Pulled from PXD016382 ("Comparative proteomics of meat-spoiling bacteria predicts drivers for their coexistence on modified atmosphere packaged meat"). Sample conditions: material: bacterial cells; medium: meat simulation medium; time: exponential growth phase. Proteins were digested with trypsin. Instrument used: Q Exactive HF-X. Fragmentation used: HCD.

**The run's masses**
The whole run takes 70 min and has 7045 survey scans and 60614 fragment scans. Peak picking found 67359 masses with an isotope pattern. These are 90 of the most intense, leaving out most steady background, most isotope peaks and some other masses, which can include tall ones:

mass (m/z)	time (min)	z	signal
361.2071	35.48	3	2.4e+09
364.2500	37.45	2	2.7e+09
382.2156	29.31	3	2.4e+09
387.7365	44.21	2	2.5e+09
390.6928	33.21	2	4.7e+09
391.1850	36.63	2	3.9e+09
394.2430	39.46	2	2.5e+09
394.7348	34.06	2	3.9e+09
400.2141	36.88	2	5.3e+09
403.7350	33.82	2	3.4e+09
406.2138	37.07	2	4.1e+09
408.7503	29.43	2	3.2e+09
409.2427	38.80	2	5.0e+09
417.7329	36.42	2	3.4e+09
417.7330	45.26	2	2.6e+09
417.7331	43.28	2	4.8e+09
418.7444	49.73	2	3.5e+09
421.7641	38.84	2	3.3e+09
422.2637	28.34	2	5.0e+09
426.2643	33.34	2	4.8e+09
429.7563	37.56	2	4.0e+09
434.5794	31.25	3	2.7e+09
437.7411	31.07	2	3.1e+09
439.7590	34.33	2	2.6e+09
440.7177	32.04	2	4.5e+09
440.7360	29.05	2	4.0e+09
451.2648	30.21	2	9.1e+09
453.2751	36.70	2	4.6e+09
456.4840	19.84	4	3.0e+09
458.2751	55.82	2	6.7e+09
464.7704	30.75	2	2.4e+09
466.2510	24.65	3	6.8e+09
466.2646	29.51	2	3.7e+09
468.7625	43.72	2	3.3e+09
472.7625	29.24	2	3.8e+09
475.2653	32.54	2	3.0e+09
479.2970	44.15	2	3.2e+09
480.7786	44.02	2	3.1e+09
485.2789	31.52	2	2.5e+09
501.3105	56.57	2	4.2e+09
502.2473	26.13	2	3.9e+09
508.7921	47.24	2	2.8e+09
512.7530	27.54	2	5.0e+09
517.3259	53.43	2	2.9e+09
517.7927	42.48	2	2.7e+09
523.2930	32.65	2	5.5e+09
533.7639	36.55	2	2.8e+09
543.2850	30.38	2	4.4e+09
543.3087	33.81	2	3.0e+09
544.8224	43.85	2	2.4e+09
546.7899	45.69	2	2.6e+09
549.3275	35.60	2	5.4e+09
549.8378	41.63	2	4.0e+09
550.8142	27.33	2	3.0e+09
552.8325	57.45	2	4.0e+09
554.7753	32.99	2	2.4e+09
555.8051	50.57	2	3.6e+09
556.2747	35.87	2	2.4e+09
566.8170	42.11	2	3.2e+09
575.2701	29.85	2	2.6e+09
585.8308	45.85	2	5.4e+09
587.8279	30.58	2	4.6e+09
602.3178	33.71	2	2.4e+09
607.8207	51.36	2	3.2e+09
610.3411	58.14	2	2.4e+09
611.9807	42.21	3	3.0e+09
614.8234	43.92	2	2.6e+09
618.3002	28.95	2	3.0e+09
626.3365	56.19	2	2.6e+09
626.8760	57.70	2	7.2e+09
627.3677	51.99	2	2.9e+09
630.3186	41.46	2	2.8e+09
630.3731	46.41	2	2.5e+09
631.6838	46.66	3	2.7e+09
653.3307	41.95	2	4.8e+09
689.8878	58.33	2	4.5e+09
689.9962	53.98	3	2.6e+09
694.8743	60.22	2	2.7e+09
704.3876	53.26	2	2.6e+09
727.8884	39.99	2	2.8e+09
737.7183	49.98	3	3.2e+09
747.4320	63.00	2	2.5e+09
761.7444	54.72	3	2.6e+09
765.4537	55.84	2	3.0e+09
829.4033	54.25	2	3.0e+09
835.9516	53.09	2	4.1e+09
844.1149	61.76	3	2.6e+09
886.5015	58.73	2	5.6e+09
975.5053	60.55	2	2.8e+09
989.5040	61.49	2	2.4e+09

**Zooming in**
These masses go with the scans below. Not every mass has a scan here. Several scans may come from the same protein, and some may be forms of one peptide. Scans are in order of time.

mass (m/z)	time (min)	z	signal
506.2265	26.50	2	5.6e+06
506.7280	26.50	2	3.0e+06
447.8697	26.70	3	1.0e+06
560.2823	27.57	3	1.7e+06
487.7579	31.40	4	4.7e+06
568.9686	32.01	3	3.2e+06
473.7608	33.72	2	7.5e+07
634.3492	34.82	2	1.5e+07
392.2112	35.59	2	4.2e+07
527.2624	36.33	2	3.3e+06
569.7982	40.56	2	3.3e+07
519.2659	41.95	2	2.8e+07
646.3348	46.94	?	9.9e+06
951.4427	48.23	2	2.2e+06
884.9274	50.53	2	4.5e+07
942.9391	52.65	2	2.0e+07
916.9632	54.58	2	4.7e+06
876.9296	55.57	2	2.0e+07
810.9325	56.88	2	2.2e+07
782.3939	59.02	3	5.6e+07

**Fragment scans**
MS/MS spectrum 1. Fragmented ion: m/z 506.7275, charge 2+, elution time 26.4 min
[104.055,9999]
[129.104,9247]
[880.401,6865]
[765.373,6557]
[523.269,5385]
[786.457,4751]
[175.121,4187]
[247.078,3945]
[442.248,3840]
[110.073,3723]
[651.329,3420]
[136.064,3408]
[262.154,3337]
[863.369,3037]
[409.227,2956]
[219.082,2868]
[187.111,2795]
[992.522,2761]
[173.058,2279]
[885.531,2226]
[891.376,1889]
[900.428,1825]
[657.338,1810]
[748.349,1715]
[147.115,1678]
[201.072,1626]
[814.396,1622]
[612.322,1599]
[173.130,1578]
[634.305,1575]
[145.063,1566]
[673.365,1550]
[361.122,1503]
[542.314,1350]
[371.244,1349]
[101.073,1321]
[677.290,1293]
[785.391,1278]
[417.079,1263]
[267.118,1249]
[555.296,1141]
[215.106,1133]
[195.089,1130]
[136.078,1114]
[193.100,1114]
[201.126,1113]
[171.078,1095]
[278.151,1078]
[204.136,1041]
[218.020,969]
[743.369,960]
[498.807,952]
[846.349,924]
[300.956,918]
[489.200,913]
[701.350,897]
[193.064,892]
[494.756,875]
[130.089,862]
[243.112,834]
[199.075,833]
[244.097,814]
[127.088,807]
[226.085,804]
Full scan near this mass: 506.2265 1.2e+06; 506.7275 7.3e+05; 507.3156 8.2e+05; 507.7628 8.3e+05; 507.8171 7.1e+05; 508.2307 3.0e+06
Candidate sequences:
#1 MDNQNFSR at M+1, probability 0.99
Peak assignments:
175.121  y1
262.154  y2
409.227  y3
523.269  y4
651.329  y5
765.373  y6
880.401  y7
247.078  b2
361.122  b3
634.305  y5-17
748.349  y6-17
863.369  y7-17
219.082  a2
243.112  internal NQ
101.073  imm(Q)
104.055  imm(M)

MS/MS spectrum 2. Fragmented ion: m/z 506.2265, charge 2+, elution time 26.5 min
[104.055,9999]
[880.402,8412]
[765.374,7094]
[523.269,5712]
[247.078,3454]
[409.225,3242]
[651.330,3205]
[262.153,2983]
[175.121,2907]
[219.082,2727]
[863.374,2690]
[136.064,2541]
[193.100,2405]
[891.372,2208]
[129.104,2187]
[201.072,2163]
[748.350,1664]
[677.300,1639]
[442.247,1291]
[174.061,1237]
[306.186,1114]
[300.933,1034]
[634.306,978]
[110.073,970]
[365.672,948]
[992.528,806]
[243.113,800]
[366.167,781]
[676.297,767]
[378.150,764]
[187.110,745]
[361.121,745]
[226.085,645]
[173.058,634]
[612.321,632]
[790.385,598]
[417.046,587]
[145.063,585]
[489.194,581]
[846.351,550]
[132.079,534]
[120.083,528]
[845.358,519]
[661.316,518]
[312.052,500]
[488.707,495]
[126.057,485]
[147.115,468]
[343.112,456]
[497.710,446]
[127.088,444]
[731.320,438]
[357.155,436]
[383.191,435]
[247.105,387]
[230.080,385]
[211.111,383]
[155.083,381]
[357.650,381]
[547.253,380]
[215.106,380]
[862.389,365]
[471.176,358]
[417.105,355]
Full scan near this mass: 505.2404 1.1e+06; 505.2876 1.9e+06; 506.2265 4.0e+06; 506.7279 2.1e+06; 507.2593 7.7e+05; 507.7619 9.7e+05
Candidate sequences:
#1 MDNQNFSR, probability 0.99
Peak assignments:
175.121  y1
262.153  y2
409.225  y3
523.269  y4
651.330  y5
765.374  y6
383.191  y6^2
880.402  y7
247.078  b2
361.121  b3
634.306  y5-17
748.350  y6-17
862.389  y7-18
863.374  y7-17
343.112  b3-18
471.176  b4-18
219.082  a2
497.710  prec-17^2
230.080  internal DN
243.113  internal NQ
357.155  internal NQN
104.055  imm(M)
120.083  imm(F)

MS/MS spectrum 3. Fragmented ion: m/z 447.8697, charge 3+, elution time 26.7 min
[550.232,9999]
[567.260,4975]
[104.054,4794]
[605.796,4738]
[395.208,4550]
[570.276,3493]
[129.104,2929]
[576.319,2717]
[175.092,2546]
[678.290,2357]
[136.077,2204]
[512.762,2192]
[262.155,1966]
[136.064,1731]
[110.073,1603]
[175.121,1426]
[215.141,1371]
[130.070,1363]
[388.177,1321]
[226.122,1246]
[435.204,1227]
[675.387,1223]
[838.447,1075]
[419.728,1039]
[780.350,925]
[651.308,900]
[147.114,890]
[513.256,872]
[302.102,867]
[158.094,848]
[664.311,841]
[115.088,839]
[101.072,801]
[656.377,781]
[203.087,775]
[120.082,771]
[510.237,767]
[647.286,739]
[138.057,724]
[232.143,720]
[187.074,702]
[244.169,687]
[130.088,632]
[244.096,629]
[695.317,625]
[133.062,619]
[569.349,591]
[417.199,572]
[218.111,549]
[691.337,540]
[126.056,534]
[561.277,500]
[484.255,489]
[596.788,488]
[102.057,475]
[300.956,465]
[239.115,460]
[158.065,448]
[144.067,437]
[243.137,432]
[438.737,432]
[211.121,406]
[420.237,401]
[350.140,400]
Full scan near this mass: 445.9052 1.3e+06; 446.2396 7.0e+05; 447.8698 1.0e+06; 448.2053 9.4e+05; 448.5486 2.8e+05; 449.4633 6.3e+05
Candidate sequences:
#1 RYDDPQGDYGR, probability 0.99
Peak assignments:
175.121  y1
232.143  y2
395.208  y3
510.237  y4
567.260  y5
695.317  y6
435.204  b3
550.232  b4
647.286  b5
388.177  b6^2
158.094  y1-17
678.290  y6-17
101.072  imm(Q)
136.077  imm(Y)

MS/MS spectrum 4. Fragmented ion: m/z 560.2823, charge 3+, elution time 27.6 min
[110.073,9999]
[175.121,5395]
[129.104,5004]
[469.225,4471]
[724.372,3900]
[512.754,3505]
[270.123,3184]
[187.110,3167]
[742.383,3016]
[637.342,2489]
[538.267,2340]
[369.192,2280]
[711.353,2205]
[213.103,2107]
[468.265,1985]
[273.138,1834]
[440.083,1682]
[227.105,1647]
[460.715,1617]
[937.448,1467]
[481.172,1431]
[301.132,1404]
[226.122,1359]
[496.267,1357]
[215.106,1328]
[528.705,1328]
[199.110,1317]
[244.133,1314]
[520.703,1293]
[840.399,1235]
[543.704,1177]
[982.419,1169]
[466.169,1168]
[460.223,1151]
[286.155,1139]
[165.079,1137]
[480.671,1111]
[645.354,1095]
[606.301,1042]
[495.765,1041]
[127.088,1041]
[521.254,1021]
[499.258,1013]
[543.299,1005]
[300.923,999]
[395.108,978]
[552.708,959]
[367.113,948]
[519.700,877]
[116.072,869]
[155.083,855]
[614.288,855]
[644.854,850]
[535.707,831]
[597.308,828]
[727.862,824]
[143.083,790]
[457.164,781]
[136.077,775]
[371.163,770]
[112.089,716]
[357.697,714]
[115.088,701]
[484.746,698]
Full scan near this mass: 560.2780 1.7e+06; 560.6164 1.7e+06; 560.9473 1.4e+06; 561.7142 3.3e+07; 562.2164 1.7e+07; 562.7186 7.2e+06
Candidate sequences:
#1 DKKPDSAPENEVVGHG, probability 0.99
Peak assignments:
213.103  y2
270.123  y3
369.192  y4
468.265  y5
597.308  y6
711.353  y7
840.399  y8
937.448  y9
469.225  y9^2
244.133  b2
742.383  b7
484.746  b9^2
460.223  y9-18^2
460.715  y9-17^2
226.122  b2-18
227.105  b2-17
724.372  b7-18
371.163  internal PDSA
110.073  imm(H)

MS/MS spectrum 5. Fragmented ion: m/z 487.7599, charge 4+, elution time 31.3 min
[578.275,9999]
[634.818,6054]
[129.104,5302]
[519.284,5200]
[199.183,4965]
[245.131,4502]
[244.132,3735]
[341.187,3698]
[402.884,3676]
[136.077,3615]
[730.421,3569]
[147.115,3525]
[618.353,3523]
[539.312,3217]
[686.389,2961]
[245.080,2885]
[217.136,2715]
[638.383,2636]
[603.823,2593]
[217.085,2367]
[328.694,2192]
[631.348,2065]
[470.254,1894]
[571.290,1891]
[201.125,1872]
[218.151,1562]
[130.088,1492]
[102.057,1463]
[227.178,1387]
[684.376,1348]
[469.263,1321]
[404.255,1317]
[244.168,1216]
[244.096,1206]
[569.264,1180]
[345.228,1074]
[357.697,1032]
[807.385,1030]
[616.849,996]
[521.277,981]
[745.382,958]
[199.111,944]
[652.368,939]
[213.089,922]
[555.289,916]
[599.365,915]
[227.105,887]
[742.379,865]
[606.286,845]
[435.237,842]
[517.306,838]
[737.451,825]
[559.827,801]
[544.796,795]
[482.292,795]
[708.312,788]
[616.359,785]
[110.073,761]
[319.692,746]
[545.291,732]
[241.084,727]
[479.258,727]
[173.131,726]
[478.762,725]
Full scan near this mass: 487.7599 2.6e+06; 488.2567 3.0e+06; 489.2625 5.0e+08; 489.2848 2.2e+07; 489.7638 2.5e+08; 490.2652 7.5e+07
Against scan 4, this peptide measures about 269.19 Da heavier. The peaks in common include scan 4's b2 and b7. Moved by the same mass, divided by the ion's charge: that scan's y2 to 482.292 (y4 here), y3 to 539.312 (y5 here), y4 to 638.383 (y6 here), y5 to 737.451 (y7 here), y9^2 to 603.823 (y11^2 here).
Candidate sequences:
#1 DKKPDSAPENEVVGHGLR, probability 0.90
Peak assignments:
345.228  y3
482.292  y4
539.312  y5
638.383  y6
319.692  y6^2
737.451  y7
603.823  y11^2
402.884  y11^3
244.132  b2
742.379  b7
606.286  b11^2
227.105  b2-17
102.057  imm(E)
110.073  imm(H)

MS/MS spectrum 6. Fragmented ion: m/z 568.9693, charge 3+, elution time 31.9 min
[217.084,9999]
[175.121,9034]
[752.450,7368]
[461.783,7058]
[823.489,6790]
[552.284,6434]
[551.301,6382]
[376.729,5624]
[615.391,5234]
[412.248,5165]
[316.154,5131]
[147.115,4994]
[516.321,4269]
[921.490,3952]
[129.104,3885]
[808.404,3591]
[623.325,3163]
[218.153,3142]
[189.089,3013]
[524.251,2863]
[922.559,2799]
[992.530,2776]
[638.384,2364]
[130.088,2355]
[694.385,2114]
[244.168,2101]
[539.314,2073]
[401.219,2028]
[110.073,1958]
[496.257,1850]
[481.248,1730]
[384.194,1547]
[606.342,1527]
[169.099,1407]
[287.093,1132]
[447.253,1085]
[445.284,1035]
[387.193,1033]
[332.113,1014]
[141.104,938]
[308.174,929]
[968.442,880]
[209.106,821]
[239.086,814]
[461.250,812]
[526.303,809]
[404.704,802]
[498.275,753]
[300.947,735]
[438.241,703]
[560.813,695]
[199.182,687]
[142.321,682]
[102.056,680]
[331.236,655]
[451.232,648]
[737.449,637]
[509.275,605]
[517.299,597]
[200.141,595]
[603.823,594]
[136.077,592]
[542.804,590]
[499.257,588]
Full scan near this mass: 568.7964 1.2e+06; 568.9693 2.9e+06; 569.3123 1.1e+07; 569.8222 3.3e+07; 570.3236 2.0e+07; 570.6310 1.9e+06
Relative to scan 5, this peptide measures about 243.12 Da lighter. Shared peaks include that scan's y5, y6, y7 and y11^2. Moved by the same mass: scan 5's b7 to 499.257 (b5 here).
Candidate sequences:
#1 KPDSAPENEVVGHGLR, probability 0.90
Peak assignments:
175.121  y1
539.314  y5
638.384  y6
737.449  y7
603.823  y11^2
499.257  b5
968.442  b9
481.248  b5-18
102.056  imm(E)
110.073  imm(H)

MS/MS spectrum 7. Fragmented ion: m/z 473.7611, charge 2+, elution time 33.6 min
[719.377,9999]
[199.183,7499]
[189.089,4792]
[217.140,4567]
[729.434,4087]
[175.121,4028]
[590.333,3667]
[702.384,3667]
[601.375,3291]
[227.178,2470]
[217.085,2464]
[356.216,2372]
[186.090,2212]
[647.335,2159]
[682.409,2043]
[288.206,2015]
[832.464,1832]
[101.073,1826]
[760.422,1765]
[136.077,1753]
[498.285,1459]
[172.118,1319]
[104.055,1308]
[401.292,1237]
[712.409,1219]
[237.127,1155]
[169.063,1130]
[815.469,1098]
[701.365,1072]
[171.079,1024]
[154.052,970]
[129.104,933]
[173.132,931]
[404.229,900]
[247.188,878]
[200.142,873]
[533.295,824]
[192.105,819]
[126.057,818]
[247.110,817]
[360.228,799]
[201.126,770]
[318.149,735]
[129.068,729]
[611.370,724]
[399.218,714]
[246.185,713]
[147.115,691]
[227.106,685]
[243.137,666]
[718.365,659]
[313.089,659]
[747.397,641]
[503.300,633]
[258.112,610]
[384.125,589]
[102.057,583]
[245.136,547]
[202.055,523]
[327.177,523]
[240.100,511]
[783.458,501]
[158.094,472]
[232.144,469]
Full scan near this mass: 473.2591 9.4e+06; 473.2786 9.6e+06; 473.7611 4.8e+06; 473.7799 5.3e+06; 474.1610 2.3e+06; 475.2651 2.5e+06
Candidate sequences:
#1 MIDQVGGVK, probability 0.85
#2 SEQEALIR at M+1, probability 0.10
The fragments do not clearly separate these candidates.
Peak assignments (first sequence):
147.115  y1
246.185  y2
360.228  y4
702.384  y7
815.469  y8
245.136  b2
129.104  y1-18
217.140  a2
101.073  imm(Q)
104.055  imm(M)
Further peaks fit a co-eluting peptide: LLESVQTR, 2+, precursor 473.28. Ions: y1 175.121, b2 227.178, y3 404.229, y4 503.300, y5 590.333, y6 719.377, y7 832.464

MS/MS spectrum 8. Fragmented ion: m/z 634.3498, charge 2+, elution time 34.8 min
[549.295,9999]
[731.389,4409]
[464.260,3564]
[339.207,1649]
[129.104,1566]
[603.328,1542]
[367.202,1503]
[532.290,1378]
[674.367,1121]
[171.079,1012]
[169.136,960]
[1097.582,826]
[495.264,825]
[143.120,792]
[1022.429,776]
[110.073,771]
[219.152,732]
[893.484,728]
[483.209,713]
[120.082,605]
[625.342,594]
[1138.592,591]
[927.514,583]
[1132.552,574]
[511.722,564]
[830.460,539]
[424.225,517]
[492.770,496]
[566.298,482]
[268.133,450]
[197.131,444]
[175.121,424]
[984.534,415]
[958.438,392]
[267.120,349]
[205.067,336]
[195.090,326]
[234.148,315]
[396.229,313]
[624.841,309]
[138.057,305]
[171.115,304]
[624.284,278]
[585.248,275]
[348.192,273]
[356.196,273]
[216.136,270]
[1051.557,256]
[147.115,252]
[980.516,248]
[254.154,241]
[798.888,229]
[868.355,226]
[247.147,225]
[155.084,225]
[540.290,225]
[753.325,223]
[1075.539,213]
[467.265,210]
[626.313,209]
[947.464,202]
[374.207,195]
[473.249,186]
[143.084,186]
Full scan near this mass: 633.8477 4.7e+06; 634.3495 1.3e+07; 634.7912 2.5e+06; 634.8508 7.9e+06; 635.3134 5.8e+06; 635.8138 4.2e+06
Candidate sequences:
#1 KSASPSTLFNSK at M+1, probability 0.90
Peak assignments:
147.115  y1
234.148  y2
348.192  y3
495.264  y4
893.484  y8
980.516  y9
1051.557  y10
1138.592  y11
216.136  b2
374.207  b4
129.104  y1-18
356.196  b4-18
540.290  b6-18
624.841  prec-18^2
120.082  imm(F)
625.342  prec-18^2 isotope

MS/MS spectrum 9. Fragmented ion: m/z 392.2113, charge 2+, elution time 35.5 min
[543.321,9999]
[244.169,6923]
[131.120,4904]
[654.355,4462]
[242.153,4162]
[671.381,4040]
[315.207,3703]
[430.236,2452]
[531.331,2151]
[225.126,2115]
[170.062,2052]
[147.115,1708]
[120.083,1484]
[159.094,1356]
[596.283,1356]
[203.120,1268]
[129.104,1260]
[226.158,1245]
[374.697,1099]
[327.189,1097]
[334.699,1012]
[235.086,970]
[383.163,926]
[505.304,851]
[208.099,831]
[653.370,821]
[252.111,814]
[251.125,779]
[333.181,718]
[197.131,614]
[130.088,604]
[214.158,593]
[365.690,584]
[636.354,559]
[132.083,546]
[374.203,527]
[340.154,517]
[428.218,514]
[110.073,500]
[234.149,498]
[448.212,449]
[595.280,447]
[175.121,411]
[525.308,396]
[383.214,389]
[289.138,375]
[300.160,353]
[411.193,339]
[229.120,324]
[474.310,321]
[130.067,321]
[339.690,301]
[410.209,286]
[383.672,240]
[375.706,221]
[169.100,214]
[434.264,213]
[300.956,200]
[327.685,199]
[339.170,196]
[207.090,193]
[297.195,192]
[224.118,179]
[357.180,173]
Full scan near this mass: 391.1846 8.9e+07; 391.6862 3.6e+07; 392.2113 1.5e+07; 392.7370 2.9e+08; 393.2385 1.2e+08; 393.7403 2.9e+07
Candidate sequences:
#1 FMASISK, probability 0.90
Peak assignments:
147.115  y1
234.149  y2
434.264  y4
505.304  y5
130.088  y1-17
251.125  a2
120.083  imm(F)

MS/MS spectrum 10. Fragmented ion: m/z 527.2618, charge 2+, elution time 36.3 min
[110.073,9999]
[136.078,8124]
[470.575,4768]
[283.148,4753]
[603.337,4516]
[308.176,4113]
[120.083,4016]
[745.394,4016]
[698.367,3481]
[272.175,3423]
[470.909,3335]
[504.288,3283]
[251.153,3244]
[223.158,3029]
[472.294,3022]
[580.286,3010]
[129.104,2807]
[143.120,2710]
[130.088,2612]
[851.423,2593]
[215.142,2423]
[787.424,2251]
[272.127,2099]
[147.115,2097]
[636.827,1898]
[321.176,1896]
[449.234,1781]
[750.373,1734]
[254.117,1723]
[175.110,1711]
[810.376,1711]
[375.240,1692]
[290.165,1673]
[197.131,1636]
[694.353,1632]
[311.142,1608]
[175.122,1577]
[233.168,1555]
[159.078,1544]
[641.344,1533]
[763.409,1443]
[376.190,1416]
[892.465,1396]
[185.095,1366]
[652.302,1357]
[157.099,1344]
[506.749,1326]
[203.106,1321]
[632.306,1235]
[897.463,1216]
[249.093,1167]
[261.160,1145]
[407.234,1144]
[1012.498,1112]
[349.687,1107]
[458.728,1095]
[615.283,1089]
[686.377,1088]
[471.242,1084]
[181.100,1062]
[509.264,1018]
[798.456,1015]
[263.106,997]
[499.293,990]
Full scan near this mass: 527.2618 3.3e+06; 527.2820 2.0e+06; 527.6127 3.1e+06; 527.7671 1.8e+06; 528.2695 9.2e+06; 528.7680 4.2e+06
Candidate sequences:
#1 TTTM(ox)MSIPR, probability 0.90
Peak assignments:
175.122  y1
272.175  y2
472.294  y4
603.337  y5
750.373  y6
851.423  y7
203.106  b2
686.377  y6-64
787.424  y7-64
185.095  b2-18
175.110  a2

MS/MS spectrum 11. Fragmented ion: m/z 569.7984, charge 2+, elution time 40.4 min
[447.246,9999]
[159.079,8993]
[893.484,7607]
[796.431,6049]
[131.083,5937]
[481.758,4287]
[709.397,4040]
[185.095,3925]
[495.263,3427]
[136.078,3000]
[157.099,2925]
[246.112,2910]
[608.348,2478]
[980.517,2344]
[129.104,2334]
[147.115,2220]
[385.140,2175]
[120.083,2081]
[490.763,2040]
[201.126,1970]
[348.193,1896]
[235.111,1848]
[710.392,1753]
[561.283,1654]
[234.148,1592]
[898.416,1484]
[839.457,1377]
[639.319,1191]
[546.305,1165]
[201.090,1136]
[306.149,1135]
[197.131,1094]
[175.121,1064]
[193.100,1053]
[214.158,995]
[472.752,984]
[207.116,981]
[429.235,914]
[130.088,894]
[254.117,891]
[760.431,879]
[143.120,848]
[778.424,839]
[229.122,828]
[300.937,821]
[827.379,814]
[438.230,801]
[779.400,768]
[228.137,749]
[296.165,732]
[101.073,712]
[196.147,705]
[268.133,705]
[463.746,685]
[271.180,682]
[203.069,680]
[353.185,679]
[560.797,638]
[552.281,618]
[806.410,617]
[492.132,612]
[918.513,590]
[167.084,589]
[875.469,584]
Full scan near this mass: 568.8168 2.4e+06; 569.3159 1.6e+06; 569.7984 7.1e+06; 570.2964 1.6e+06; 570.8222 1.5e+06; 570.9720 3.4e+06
Candidate sequences:
#1 SASPSTLFNSK, probability 0.99
Peak assignments:
147.115  y1
234.148  y2
348.193  y3
495.263  y4
608.348  y5
709.397  y6
796.431  y7
893.484  y8
447.246  y8^2
980.517  y9
490.763  y9^2
159.079  b2
246.112  b3
129.104  y1-18
130.088  y1-17
296.165  y5-17^2
778.424  y7-18
779.400  y7-17
875.469  y8-18
481.758  y9-18^2
131.083  a2
560.797  prec-18^2
561.283  prec-17^2
157.099  internal SP-28
167.084  internal SP-18
185.095  internal SP
120.083  imm(F)

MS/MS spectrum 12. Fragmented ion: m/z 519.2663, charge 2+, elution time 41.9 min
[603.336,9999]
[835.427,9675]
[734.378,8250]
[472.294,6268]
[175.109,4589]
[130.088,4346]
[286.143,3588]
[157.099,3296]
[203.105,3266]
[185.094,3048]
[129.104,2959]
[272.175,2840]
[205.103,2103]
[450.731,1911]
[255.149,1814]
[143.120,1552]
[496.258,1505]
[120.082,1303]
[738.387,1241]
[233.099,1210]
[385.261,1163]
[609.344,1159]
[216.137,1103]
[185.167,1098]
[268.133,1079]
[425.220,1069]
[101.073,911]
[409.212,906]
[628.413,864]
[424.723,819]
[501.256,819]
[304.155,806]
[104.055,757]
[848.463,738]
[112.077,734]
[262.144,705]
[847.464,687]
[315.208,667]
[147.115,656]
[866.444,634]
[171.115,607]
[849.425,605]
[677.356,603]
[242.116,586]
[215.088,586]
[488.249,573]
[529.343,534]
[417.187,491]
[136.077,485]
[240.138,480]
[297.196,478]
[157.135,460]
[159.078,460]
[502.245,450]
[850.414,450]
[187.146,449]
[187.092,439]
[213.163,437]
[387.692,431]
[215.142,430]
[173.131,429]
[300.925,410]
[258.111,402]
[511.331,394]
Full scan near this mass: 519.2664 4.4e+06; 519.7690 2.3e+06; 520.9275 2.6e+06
Against scan 10, this peptide measures about 15.99 Da lighter. Shared peaks include scan 10's b2, y2, y4 and y5. Shifted by that mass: that scan's y6 to 734.378, y7 to 835.427.
Candidate sequences:
#1 TTTMMSIPR, probability 0.99
Peak assignments:
272.175  y2
385.261  y3
472.294  y4
603.336  y5
734.378  y6
835.427  y7
203.105  b2
304.155  b3
255.149  y2-17
409.212  y7-18^2
185.094  b2-18
286.143  b3-18
417.187  b4-18
175.109  a2
205.103  internal TM-28
215.088  internal TM-18
233.099  internal TM
104.055  imm(M)
Further peaks fit a co-eluting peptide: GLQEIASYR, 2+, precursor 518.78. Ions: b2 171.115, y3 425.220, y4 496.258, y5 609.344, y6 738.387, y7 866.444

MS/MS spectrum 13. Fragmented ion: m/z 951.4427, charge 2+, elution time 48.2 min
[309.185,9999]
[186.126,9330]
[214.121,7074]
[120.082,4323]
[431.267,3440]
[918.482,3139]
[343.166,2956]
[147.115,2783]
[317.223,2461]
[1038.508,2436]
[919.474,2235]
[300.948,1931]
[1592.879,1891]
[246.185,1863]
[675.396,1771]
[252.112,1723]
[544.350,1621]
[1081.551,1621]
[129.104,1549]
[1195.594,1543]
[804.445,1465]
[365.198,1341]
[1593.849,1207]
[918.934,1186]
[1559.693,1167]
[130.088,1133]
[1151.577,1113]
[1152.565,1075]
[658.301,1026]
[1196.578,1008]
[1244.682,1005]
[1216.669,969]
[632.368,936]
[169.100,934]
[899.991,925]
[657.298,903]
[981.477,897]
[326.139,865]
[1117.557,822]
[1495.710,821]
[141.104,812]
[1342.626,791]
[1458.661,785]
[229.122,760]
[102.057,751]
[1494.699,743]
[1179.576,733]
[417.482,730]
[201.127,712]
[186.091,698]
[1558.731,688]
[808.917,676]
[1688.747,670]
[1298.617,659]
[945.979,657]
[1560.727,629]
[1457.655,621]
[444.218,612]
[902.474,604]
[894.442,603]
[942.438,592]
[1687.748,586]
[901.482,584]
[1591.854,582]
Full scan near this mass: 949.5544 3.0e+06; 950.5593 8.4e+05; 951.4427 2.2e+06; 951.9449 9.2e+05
Candidate sequences:
#1 NVETDM(ox)NYNEMLNAVK at M+1, probability 0.99
Peak assignments:
147.115  y1
246.185  y2
317.223  y3
431.267  y4
544.350  y5
675.396  y6
804.445  y7
918.482  y8
1081.551  y9
1195.594  y10
1342.626  y11
1457.655  y12
1687.748  y14
214.121  b2
343.166  b3
444.218  b4
129.104  y1-18
130.088  y1-17
1494.699  y13-64
326.139  b3-17
186.126  a2
918.934  prec-64^2
186.091  internal NA
201.127  internal VE-28
229.122  internal VE
102.057  imm(E)
1458.661  y12 isotope
1495.710  y13-64 isotope
1688.747  y14 isotope

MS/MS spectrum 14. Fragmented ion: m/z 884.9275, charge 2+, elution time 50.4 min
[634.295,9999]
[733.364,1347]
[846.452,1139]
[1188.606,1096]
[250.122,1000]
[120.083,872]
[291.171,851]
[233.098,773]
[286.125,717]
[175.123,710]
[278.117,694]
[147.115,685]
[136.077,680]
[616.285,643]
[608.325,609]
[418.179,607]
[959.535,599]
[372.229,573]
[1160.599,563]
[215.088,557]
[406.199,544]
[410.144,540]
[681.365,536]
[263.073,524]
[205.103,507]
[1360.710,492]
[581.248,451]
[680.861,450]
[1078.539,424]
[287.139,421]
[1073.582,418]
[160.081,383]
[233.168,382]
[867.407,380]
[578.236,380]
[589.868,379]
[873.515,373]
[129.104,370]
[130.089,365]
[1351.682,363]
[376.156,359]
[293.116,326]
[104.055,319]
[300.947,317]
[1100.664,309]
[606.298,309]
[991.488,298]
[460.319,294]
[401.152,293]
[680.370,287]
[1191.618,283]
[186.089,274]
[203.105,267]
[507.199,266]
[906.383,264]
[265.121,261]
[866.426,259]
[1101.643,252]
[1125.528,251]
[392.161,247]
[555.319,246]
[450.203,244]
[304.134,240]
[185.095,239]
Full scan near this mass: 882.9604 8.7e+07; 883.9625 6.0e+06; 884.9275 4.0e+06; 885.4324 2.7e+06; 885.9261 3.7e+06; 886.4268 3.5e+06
Candidate sequences:
#1 DIM(ox)MAISGAENTFPQK, probability 0.80
#2 DIMM(ox)AISGAENTFPQK, probability 0.10
The peaks do not settle the modification site.
Peak assignments (first sequence):
147.115  y1
372.229  y3
991.488  y9
1078.539  y10
1191.618  y11
376.156  b3
507.199  b4
578.236  b5
129.104  y1-18
130.089  y1-17
104.055  imm(M)
120.083  imm(F)

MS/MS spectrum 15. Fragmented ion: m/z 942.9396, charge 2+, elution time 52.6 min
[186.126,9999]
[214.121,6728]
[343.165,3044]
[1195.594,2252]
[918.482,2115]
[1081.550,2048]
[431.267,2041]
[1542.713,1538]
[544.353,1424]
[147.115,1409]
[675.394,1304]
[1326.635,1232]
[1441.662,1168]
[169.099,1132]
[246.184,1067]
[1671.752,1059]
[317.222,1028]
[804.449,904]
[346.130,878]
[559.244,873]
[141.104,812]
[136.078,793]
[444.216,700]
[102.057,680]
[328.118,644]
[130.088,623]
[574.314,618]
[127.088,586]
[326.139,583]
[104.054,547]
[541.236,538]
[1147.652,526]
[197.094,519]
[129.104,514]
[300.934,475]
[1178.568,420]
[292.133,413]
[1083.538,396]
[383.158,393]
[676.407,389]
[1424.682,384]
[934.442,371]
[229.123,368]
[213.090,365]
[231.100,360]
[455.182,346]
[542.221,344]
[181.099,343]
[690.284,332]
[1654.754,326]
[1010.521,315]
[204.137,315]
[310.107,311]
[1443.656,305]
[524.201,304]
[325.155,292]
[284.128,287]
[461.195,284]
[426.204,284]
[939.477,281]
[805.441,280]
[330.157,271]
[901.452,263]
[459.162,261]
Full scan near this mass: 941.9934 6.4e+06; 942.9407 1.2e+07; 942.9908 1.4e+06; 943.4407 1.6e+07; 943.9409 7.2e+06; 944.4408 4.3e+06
Candidate sequences:
#1 NVETDMNYNEMLNAVK, probability 0.99
Peak assignments:
147.115  y1
246.184  y2
317.222  y3
431.267  y4
544.353  y5
675.394  y6
918.482  y8
1081.550  y9
1195.594  y10
1326.635  y11
1441.662  y12
1542.713  y13
1671.752  y14
214.121  b2
343.165  b3
444.216  b4
559.244  b5
690.284  b6
129.104  y1-18
130.088  y1-17
901.452  y8-17
1178.568  y10-17
197.094  b2-17
325.155  b3-18
326.139  b3-17
426.204  b4-18
541.236  b5-18
542.221  b5-17
186.126  a2
213.090  internal ET-18
229.123  internal VE
231.100  internal ET
328.118  internal ETD-18
346.130  internal ETD
102.057  imm(E)
104.054  imm(M)
136.078  imm(Y)

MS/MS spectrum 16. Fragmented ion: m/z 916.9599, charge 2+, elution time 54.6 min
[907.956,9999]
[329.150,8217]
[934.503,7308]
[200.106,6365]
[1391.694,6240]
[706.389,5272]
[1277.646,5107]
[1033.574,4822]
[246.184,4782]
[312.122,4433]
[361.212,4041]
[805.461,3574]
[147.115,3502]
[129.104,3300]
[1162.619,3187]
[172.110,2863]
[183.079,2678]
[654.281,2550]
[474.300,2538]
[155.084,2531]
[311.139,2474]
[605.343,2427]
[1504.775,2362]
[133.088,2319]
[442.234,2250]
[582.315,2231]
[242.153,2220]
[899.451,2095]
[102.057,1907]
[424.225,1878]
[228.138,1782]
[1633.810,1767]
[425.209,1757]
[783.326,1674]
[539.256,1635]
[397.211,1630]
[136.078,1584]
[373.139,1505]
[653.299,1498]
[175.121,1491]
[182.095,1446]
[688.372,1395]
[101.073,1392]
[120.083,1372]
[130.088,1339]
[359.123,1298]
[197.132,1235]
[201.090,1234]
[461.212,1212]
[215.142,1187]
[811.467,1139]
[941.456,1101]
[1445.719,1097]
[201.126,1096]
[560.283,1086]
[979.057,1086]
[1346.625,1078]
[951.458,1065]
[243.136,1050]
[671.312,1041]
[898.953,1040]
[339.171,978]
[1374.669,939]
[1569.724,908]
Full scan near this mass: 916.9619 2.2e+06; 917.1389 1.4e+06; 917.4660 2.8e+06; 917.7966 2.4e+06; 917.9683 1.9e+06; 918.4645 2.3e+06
Candidate sequences:
#1 QAELNDEVEVTMLDVK, probability 0.99
Peak assignments:
147.115  y1
246.184  y2
361.212  y3
474.300  y4
605.343  y5
706.389  y6
805.461  y7
934.503  y8
1033.574  y9
1162.619  y10
1277.646  y11
1391.694  y12
1504.775  y13
1633.810  y14
200.106  b2
329.150  b3
442.234  b4
671.312  b6
129.104  y1-18
130.088  y1-17
1374.669  y12-17
182.095  b2-18
183.079  b2-17
311.139  b3-18
312.122  b3-17
424.225  b4-18
425.209  b4-17
539.256  b5-17
653.299  b6-18
654.281  b6-17
783.326  b7-17
1569.724  b14-18
101.073  a1
172.110  a2
907.956  prec-18^2
201.090  internal AE
201.126  internal VT
215.142  internal EL-28
228.138  internal LN
243.136  internal EL
359.123  internal NDE
461.212  internal EVTM
102.057  imm(E)

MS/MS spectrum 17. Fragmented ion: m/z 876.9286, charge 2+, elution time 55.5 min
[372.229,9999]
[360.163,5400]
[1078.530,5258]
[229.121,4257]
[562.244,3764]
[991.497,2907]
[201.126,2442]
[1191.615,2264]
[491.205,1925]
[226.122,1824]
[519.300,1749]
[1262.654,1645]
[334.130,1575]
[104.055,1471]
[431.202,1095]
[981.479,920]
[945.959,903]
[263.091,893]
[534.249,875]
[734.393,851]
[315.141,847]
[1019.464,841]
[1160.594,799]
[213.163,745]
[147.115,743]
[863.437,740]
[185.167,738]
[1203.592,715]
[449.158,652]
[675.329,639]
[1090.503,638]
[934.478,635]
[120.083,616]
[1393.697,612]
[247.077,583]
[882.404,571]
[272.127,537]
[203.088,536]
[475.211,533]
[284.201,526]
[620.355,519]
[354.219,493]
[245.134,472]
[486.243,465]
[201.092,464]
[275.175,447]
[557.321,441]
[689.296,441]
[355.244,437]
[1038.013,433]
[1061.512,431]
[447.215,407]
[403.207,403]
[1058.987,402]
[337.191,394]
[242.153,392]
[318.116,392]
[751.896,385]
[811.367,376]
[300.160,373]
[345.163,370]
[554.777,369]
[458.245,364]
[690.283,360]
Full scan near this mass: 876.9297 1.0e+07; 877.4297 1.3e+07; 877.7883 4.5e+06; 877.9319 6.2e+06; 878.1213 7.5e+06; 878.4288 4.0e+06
Candidate sequences:
#1 DIMMAISGAENTFPQK, probability 0.99
Peak assignments:
147.115  y1
275.175  y2
372.229  y3
519.300  y4
734.393  y6
863.437  y7
934.478  y8
991.497  y9
1078.530  y10
1191.615  y11
1262.654  y12
1393.697  y13
229.121  b2
360.163  b3
491.205  b4
562.244  b5
675.329  b6
1019.464  b10
354.219  y3-18
1061.512  y10-17
201.126  a2
534.249  a5
203.088  internal MA
226.122  internal PQ
245.134  internal IM
263.091  internal MM
334.130  internal MMA
403.207  internal MAIS
447.215  internal IMMA
104.055  imm(M)
120.083  imm(F)

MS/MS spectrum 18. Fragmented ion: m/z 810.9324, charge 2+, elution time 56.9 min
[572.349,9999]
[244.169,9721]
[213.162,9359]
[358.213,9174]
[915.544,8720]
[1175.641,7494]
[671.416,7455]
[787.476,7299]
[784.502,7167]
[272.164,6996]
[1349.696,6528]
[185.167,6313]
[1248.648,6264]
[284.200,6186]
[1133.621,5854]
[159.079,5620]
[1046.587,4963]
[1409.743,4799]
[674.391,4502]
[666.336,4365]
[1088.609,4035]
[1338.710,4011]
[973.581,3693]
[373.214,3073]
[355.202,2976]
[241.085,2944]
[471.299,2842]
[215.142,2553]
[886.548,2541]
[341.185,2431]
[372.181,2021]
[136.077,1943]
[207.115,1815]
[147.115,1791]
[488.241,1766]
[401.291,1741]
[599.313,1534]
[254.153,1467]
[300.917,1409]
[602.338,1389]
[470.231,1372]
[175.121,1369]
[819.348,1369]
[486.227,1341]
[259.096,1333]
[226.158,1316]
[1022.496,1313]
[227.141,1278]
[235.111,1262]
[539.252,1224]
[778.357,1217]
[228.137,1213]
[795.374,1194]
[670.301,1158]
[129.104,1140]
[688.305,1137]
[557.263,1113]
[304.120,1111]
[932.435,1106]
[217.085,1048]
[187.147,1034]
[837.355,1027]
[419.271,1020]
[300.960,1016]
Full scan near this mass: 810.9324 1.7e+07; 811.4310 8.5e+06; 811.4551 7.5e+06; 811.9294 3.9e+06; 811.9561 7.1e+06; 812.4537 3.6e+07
Candidate sequences:
#1 TGLTDSMMIVTINPK, probability 0.99
Peak assignments:
147.115  y1
244.169  y2
358.213  y3
471.299  y4
572.349  y5
671.416  y6
784.502  y7
915.544  y8
1046.587  y9
1133.621  y10
1248.648  y11
1349.696  y12
159.079  b2
272.164  b3
373.214  b4
488.241  b5
837.355  b8
129.104  y1-18
226.158  y2-18
227.141  y2-17
341.185  y3-17
254.153  b3-18
355.202  b4-18
470.231  b5-18
557.263  b6-18
688.305  b7-18
819.348  b8-18
932.435  b9-18
185.167  internal IV-28
187.147  internal LT-28
213.162  internal IV
215.142  internal LT
217.085  internal TD
228.137  internal IN
304.120  internal TDS

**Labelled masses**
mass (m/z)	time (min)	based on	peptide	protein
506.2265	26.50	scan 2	MDNQNFSR	Cell envelope-associated transcriptional attenuator LytR-CpsA-Psr, subfamily F2 (As in PMID19099556) (A0ABM9V2Y3)
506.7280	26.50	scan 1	MDNQNFSR at M+1	Cell envelope-associated transcriptional attenuator LytR-CpsA-Psr, subfamily F2 (As in PMID19099556) (A0ABM9V2Y3)
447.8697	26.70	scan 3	RYDDPQGDYGR	Cell envelope-associated transcriptional attenuator LytR-CpsA-Psr, subfamily F2 (As in PMID19099556) (A0ABM9V2Y3)
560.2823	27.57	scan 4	DKKPDSAPENEVVGHG	Uncharacterized protein (A0ABM9V1W5)
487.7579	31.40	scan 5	DKKPDSAPENEVVGHGLR	Uncharacterized protein (A0ABM9V1W5)
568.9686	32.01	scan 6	KPDSAPENEVVGHGLR	Uncharacterized protein (A0ABM9V1W5)
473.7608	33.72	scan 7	MIDQVGGVK	Cell envelope-associated transcriptional attenuator LytR-CpsA-Psr, subfamily F2 (As in PMID19099556) (A0ABM9V2Y3)
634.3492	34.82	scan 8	KSASPSTLFNSK at M+1	Cell envelope-associated transcriptional attenuator LytR-CpsA-Psr, subfamily F2 (As in PMID19099556) (A0ABM9V2Y3)
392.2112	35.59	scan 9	FMASISK	Cell envelope-associated transcriptional attenuator LytR-CpsA-Psr, subfamily F2 (As in PMID19099556) (A0ABM9V2Y3)
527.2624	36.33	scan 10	TTTM(ox)MSIPR	Cell envelope-associated transcriptional attenuator LytR-CpsA-Psr, subfamily F2 (As in PMID19099556) (A0ABM9V2Y3)
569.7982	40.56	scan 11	SASPSTLFNSK	Cell envelope-associated transcriptional attenuator LytR-CpsA-Psr, subfamily F2 (As in PMID19099556) (A0ABM9V2Y3)
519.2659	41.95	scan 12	TTTMMSIPR	Cell envelope-associated transcriptional attenuator LytR-CpsA-Psr, subfamily F2 (As in PMID19099556) (A0ABM9V2Y3)
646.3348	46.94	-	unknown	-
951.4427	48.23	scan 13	NVETDM(ox)NYNEMLNAVK at M+1	Cell envelope-associated transcriptional attenuator LytR-CpsA-Psr, subfamily F2 (As in PMID19099556) (A0ABM9V2Y3)
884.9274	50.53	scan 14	DIM(ox)MAISGAENTFPQK (site uncertain)	Cell envelope-associated transcriptional attenuator LytR-CpsA-Psr, subfamily F2 (As in PMID19099556) (A0ABM9V2Y3)
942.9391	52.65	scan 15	NVETDMNYNEMLNAVK	Cell envelope-associated transcriptional attenuator LytR-CpsA-Psr, subfamily F2 (As in PMID19099556) (A0ABM9V2Y3)
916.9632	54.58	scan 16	QAELNDEVEVTMLDVK	Uncharacterized protein (A0ABM9V1W5)
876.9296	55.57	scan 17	DIMMAISGAENTFPQK	Cell envelope-associated transcriptional attenuator LytR-CpsA-Psr, subfamily F2 (As in PMID19099556) (A0ABM9V2Y3)
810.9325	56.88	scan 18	TGLTDSMMIVTINPK	Cell envelope-associated transcriptional attenuator LytR-CpsA-Psr, subfamily F2 (As in PMID19099556) (A0ABM9V2Y3)
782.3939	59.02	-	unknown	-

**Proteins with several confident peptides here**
- Scans 1, 2, 3, 7, 8, 9, 10, 11, 12, 13, 14, 15, 17 and 18: 10 peptides of Cell envelope-associated transcriptional attenuator LytR-CpsA-Psr, subfamily F2 (As in PMID19099556) (C122C_0761, A0ABM9V2Y3). These scans cover residues 1-8, 109-123, 126-150, 189-197, 253-263 and 277-311 of its 394 residues.
- Scans 4, 5, 6 and 16: 4 peptides of Uncharacterized protein (C122C_0369, A0ABM9V1W5). These scans cover residues 8-23 and 36-53 of its 111 residues.